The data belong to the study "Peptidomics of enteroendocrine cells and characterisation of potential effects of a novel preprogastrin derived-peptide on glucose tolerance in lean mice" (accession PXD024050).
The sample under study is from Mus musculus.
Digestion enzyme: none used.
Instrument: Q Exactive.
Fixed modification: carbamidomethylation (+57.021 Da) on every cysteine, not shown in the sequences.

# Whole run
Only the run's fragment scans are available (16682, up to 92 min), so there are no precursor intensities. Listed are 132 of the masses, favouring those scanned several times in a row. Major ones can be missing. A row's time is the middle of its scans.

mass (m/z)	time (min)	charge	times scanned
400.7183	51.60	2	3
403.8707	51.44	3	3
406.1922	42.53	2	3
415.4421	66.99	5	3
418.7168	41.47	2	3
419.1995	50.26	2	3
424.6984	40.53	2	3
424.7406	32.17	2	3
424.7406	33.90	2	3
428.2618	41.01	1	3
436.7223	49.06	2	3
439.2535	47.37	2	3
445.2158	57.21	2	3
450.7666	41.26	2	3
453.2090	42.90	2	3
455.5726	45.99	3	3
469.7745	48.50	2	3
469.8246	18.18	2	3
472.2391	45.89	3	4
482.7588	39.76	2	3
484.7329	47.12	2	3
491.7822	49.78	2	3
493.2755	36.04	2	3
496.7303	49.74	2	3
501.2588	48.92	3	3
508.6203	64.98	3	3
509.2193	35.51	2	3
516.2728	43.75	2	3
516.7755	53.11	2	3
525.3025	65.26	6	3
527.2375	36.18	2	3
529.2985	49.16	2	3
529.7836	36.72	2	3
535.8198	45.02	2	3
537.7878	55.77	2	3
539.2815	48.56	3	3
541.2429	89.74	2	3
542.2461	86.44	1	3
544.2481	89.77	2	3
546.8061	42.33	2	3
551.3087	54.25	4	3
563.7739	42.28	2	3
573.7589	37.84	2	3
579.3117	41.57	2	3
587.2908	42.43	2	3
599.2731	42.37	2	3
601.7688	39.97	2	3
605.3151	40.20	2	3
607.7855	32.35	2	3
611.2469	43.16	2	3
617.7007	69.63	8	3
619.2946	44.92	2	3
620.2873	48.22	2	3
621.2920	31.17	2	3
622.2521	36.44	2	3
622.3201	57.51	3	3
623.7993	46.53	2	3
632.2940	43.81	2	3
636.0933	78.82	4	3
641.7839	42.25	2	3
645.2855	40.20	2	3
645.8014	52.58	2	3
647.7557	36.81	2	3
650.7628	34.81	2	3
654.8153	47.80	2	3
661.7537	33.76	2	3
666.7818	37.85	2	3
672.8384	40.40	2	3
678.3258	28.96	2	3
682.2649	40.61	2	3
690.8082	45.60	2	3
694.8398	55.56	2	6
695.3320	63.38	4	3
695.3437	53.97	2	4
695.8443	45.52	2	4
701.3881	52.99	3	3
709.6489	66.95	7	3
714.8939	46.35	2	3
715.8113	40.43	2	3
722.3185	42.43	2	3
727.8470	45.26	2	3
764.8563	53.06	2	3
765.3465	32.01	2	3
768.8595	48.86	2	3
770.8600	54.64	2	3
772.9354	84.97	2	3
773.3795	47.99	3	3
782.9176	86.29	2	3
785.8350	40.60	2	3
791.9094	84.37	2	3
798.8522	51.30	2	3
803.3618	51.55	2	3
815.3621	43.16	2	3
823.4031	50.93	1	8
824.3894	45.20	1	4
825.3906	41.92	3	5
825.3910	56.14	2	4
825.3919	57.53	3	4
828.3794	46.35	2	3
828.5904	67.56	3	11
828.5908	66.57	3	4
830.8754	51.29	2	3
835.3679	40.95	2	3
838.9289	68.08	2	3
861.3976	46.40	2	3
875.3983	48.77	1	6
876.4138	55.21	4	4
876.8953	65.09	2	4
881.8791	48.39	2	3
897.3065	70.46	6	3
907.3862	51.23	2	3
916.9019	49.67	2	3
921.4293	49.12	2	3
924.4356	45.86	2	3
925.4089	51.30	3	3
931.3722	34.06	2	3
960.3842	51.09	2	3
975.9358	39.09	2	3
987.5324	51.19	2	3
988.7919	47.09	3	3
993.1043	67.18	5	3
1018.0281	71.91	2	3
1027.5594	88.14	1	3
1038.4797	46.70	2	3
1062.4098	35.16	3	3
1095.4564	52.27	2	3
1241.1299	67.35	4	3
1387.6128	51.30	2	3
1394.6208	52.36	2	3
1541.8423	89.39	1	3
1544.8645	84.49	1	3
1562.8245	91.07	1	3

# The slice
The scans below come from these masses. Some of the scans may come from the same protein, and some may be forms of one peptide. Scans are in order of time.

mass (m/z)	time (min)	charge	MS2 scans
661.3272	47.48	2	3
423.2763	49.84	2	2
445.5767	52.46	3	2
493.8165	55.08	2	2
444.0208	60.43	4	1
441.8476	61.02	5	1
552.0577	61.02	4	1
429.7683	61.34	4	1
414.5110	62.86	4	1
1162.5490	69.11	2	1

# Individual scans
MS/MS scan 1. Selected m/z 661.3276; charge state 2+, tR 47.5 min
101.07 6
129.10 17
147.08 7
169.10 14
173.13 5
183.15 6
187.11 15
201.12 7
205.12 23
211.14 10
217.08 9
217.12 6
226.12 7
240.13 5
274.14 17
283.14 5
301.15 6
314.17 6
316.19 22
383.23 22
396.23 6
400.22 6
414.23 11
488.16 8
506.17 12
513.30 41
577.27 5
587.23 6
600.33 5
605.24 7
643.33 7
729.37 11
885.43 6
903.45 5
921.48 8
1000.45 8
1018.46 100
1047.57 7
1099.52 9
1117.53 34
Marked peaks:
y2-H2O 187.11
y2 205.12
internal-SE 217.08
b3-H2O 283.14
b3 301.15
internal-DVV 314.17
b4-H2O 396.23
b4 414.23
b5 513.30
b6 600.33
b7 729.37
b9-H2O 885.43
b10-H2O 1000.45
b10 1018.46
b11-H2O 1099.52
b11 1117.53
First choice: DGKLVSESSDVVS
Confidence: 99%
Also possible: n/a
Source protein: Keratin, type II cytoskeletal 8 (Krt8, P11679) (or a close relative)

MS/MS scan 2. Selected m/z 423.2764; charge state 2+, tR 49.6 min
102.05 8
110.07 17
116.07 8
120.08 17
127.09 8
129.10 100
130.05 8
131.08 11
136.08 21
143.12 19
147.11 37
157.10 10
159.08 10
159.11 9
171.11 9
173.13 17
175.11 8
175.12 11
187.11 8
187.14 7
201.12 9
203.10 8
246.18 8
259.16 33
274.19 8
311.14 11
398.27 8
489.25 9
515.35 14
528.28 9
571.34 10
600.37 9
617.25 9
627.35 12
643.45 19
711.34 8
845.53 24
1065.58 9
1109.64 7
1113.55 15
Marked peaks:
y1-H2O 129.10
y1 147.11
a2 175.11
b2 203.10
y2 246.18
y5 515.35
b6 600.37
y6 643.45
First choice: TTKAVVVK
Confidence: 98%
Also possible: n/a
Source protein: Keratin, type II cytoskeletal 8 (Krt8, P11679) (or a close relative)

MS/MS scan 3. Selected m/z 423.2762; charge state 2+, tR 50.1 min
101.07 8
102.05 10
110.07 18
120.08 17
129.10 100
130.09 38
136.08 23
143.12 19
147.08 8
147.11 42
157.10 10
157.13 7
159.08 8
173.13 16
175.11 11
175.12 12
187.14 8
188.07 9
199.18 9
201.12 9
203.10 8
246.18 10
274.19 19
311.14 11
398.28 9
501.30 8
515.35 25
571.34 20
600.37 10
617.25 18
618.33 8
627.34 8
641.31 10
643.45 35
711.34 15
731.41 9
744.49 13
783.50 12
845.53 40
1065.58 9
Same precursor as scan 2. The peaks in common include that scan's b2, b6, y1, y2, y5 and y6.
Marked peaks:
y1-H2O 129.10
y1-NH3 130.09
y1 147.11
a2 175.11
b2 203.10
y2 246.18
internal-KAVV 398.28
b5 501.30
y5 515.35
b6 600.37
y6 643.45
y7 744.49
First choice: TTKAVVVK
Confidence: 99%
Also possible: n/a
Source protein: Keratin, type II cytoskeletal 8 (Krt8, P11679) (or a close relative)

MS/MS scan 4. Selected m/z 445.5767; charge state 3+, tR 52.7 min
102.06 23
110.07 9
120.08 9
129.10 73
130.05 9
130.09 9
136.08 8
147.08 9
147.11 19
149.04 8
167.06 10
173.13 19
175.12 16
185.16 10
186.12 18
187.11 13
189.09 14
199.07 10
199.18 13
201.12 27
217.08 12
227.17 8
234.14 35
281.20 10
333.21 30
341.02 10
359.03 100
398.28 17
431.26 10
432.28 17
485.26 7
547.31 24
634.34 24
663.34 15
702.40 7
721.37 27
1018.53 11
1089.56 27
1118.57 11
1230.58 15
Marked peaks:
E immonium 102.06
y1-H2O 129.10
y1-NH3 130.09
y1 147.11
b2 186.12
y2 234.14
b3-H2O 281.20
y3 333.21
b4 398.28
y4 432.28
y5 547.31
y6 634.34
y7 721.37
First choice: GKLVSESSDVVSK
Confidence: 99%
Also possible: n/a
Source protein: Keratin, type II cytoskeletal 8 (Krt8, P11679) (or a close relative)

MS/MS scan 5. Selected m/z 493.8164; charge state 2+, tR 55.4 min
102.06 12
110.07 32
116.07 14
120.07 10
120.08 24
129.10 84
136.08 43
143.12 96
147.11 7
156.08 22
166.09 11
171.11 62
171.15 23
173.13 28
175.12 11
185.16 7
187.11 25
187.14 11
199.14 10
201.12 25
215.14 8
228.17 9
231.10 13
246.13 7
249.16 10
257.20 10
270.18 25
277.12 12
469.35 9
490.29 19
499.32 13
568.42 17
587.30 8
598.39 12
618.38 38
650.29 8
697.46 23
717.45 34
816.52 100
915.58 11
Marked peaks:
y1-H2O 102.06
y1 120.07
a2 143.12
b2 171.11
internal-VV-CO 171.15
internal-VV 199.14
internal-VK 228.17
y2-H2O 231.10
internal-KK 257.20
b3 270.18
internal-VKKI 469.35
y4 490.29
internal-KKIE 499.32
y5 618.38
y6 717.45
y7 816.52
y8 915.58
First choice: AVVVKKIET
Confidence: 99%
Also possible: n/a
Source protein: Keratin, type II cytoskeletal 8 (Krt8, P11679) (or a close relative)

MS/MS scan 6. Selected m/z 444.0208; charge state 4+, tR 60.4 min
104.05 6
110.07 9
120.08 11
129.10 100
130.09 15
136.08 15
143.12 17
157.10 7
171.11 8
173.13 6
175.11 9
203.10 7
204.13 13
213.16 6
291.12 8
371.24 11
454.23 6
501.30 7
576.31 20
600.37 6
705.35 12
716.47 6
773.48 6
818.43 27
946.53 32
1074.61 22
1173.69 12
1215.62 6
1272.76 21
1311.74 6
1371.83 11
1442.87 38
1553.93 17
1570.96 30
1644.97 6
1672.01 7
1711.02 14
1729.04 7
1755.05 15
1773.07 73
Compared with scan 2, the neutral mass is about 927.52 Da heavier. Recurring here: scan 2's b2 and b6. Shifted by that mass: scan 2's y2 to 1173.69 (y10 here), y5 to 1442.87 (y13 here), y6 to 1570.96 (y14 here).
Marked peaks:
y1-H2O 129.10
y1-NH3 130.09
internal-AV-CO 143.12
b3-H2O^2+ 157.10
internal-AV 171.11
a2 175.11
b2 203.10
y2 204.13
b5 501.30
y5 576.31
b6 600.37
y6 705.35
y7 818.43
y8 946.53
y10 1173.69
y11 1272.76
y12 1371.83
y13 1442.87
y14-NH3 1553.93
y14 1570.96
y15 1672.01
prec 1773.07
First choice: TTKAVVVKKIETRDGK
Confidence: 99%
Also possible: n/a
Source protein: Keratin, type II cytoskeletal 8 (Krt8, P11679) (or a close relative)

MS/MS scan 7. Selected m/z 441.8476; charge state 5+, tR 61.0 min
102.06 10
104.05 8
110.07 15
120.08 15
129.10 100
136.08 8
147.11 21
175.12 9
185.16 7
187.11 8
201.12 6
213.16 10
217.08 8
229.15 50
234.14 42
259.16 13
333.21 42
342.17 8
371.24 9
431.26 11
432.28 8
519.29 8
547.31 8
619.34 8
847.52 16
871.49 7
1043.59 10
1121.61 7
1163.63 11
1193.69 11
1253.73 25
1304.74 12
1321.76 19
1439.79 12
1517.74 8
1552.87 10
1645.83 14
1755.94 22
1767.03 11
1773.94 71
Compared with scan 4, this peptide measures about 870.49 Da heavier. Shared peaks include scan 4's y1, y2, y3, y4 and y5.
Marked peaks:
E immonium 102.06
b2^2+ 129.10
y1 147.11
internal-LV-CO 185.16
internal-VS 187.11
internal-LV 213.16
internal-SE 217.08
y2 234.14
y3 333.21
y4 432.28
y5 547.31
b7 871.49
b16-H2O 1755.94
b16 1773.94
First choice: KKIETRDGKLVSESSDVVSK
Confidence: 90%
Also possible: n/a
Source protein: Keratin, type II cytoskeletal 8 (Krt8, P11679) (or a close relative)

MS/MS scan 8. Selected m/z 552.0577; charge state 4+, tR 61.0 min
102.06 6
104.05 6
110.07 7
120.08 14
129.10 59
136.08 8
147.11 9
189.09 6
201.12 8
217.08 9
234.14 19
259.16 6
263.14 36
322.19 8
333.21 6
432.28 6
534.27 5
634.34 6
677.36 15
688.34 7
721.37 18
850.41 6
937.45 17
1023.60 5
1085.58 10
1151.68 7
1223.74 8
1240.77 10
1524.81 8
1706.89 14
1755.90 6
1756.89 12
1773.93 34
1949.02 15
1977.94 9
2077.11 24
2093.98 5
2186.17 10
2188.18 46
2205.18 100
The same neutral mass as scan 7, at another charge and at about the same time. The peaks in common include that scan's b2^2+, b16, y1, y2, y3 and y4.
Marked peaks:
E immonium 102.06
b2^2+ 129.10
y1 147.11
internal-SE-CO 189.09
internal-SE 217.08
y2 234.14
y3 333.21
y4 432.28
y6 634.34
y7 721.37
y8 850.41
y9 937.45
y16 1706.89
b16-NH3 1756.89
b16 1773.93
y18 1949.02
y19 2077.11
First choice: KKIETRDGKLVSESSDVVSK
Confidence: 99%
Also possible: n/a
Source protein: Keratin, type II cytoskeletal 8 (Krt8, P11679) (or a close relative)

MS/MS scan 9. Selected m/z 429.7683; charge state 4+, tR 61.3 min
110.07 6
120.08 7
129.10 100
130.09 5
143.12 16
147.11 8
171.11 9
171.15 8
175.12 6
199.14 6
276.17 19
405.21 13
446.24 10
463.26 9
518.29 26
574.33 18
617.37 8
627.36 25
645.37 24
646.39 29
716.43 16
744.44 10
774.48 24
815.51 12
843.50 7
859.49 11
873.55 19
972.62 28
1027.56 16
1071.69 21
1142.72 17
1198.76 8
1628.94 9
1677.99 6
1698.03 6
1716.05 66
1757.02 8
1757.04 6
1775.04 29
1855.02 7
Marked peaks:
internal-AV-CO 143.12
internal-AV 171.11
internal-VV-CO 171.15
y1 175.12
internal-VV 199.14
y2 276.17
y3 405.21
b4 446.24
y4 518.29
b5 574.33
a6 617.37
b6-H2O 627.36
b6 645.37
y5 646.39
b7 744.44
y6 774.48
a8 815.51
b8 843.50
y7 873.55
y8 972.62
y9 1071.69
y10 1142.72
b11 1198.76
prec 1716.05
First choice: SRTTKAVVVKKIETR
Confidence: 99%
Also possible: n/a
Source protein: Keratin, type II cytoskeletal 8 (Krt8, P11679) (or a close relative)

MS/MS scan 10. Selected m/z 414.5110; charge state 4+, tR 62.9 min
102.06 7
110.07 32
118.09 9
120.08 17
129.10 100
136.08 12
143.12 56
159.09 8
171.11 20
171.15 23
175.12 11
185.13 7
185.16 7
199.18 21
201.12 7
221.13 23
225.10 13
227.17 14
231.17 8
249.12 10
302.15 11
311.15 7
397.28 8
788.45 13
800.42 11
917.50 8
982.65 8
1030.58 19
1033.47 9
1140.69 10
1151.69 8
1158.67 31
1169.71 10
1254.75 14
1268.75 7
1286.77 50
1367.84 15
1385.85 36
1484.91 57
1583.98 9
Compared with scan 5, the neutral mass is about 668.40 Da heavier. The peaks in common include that scan's b2. Shifted by that mass: that scan's y1 to 788.45 (y7 here), y4 to 1158.67 (y10 here), y5 to 1286.77 (y11 here), y6 to 1385.85 (y12 here), y7 to 1484.91 (y13 here).
Marked peaks:
E immonium 102.06
y1 118.09
a2 143.12
b2 171.11
y2 231.17
y7 788.45
y8 917.50
y9 1030.58
y10 1158.67
y11-H2O 1268.75
y11 1286.77
y12-H2O 1367.84
y12 1385.85
y13 1484.91
y14 1583.98
First choice: AVVVKKIETRDGKLV
Confidence: 99%
Also possible: n/a
Source protein: Keratin, type II cytoskeletal 8 (Krt8, P11679) (or a close relative)

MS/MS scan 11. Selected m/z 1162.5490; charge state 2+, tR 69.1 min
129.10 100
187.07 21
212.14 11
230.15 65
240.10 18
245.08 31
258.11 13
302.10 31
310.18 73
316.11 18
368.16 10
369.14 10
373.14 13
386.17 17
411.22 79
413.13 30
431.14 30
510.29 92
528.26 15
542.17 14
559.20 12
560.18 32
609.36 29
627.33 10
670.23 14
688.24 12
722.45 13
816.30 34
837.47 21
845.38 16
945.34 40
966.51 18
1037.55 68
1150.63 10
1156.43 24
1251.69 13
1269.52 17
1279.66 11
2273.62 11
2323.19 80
Marked peaks:
b2 187.07
internal-TK-H2O 212.14
internal-TK 230.15
internal-EQ-H2O 240.10
internal-ED 245.08
internal-EQ 258.11
internal-GED 302.10
y2 310.18
b3 316.11
internal-EQQ-H2O 368.16
internal-DEQ 373.14
internal-EQQ 386.17
y3 411.22
b4-H2O 413.13
b4 431.14
y4 510.29
b5-H2O 542.17
b5 560.18
y5 609.36
b6-H2O 670.23
b6 688.24
y6 722.45
b7 816.30
y7 837.47
b8 945.34
y8 966.51
y9 1037.55
y10 1150.63
b10-H2O 1156.43
y11 1251.69
b11-H2O 1269.52
First choice: [Acetyl]-SGEDEQQEQTIAEDLVVTKY
Confidence: 99%
Also possible: n/a
Source protein: Proliferation-associated protein 2G4 (Pa2g4, P50580)

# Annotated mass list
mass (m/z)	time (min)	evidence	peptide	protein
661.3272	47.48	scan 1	DGKLVSESSDVVS	Krt8 (or a close relative)
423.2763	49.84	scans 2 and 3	TTKAVVVK	Krt8 (or a close relative)
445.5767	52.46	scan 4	GKLVSESSDVVSK	Krt8 (or a close relative)
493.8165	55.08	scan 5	AVVVKKIET	Krt8 (or a close relative)
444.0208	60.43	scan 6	TTKAVVVKKIETRDGK	Krt8 (or a close relative)
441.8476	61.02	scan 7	KKIETRDGKLVSESSDVVSK	Krt8 (or a close relative)
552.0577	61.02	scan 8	KKIETRDGKLVSESSDVVSK	Krt8 (or a close relative)
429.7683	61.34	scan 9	SRTTKAVVVKKIETR	Krt8 (or a close relative)
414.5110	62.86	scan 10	AVVVKKIETRDGKLV	Krt8 (or a close relative)
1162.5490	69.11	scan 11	[Acetyl]-SGEDEQQEQTIAEDLVVTKY	Pa2g4

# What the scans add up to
- Scans 1, 2, 3, 4, 5, 6, 7, 8, 9 and 10: 8 peptides of Keratin, type II cytoskeletal 8 (Krt8, P11679). These scans cover residues 462-490 of its 490 residues.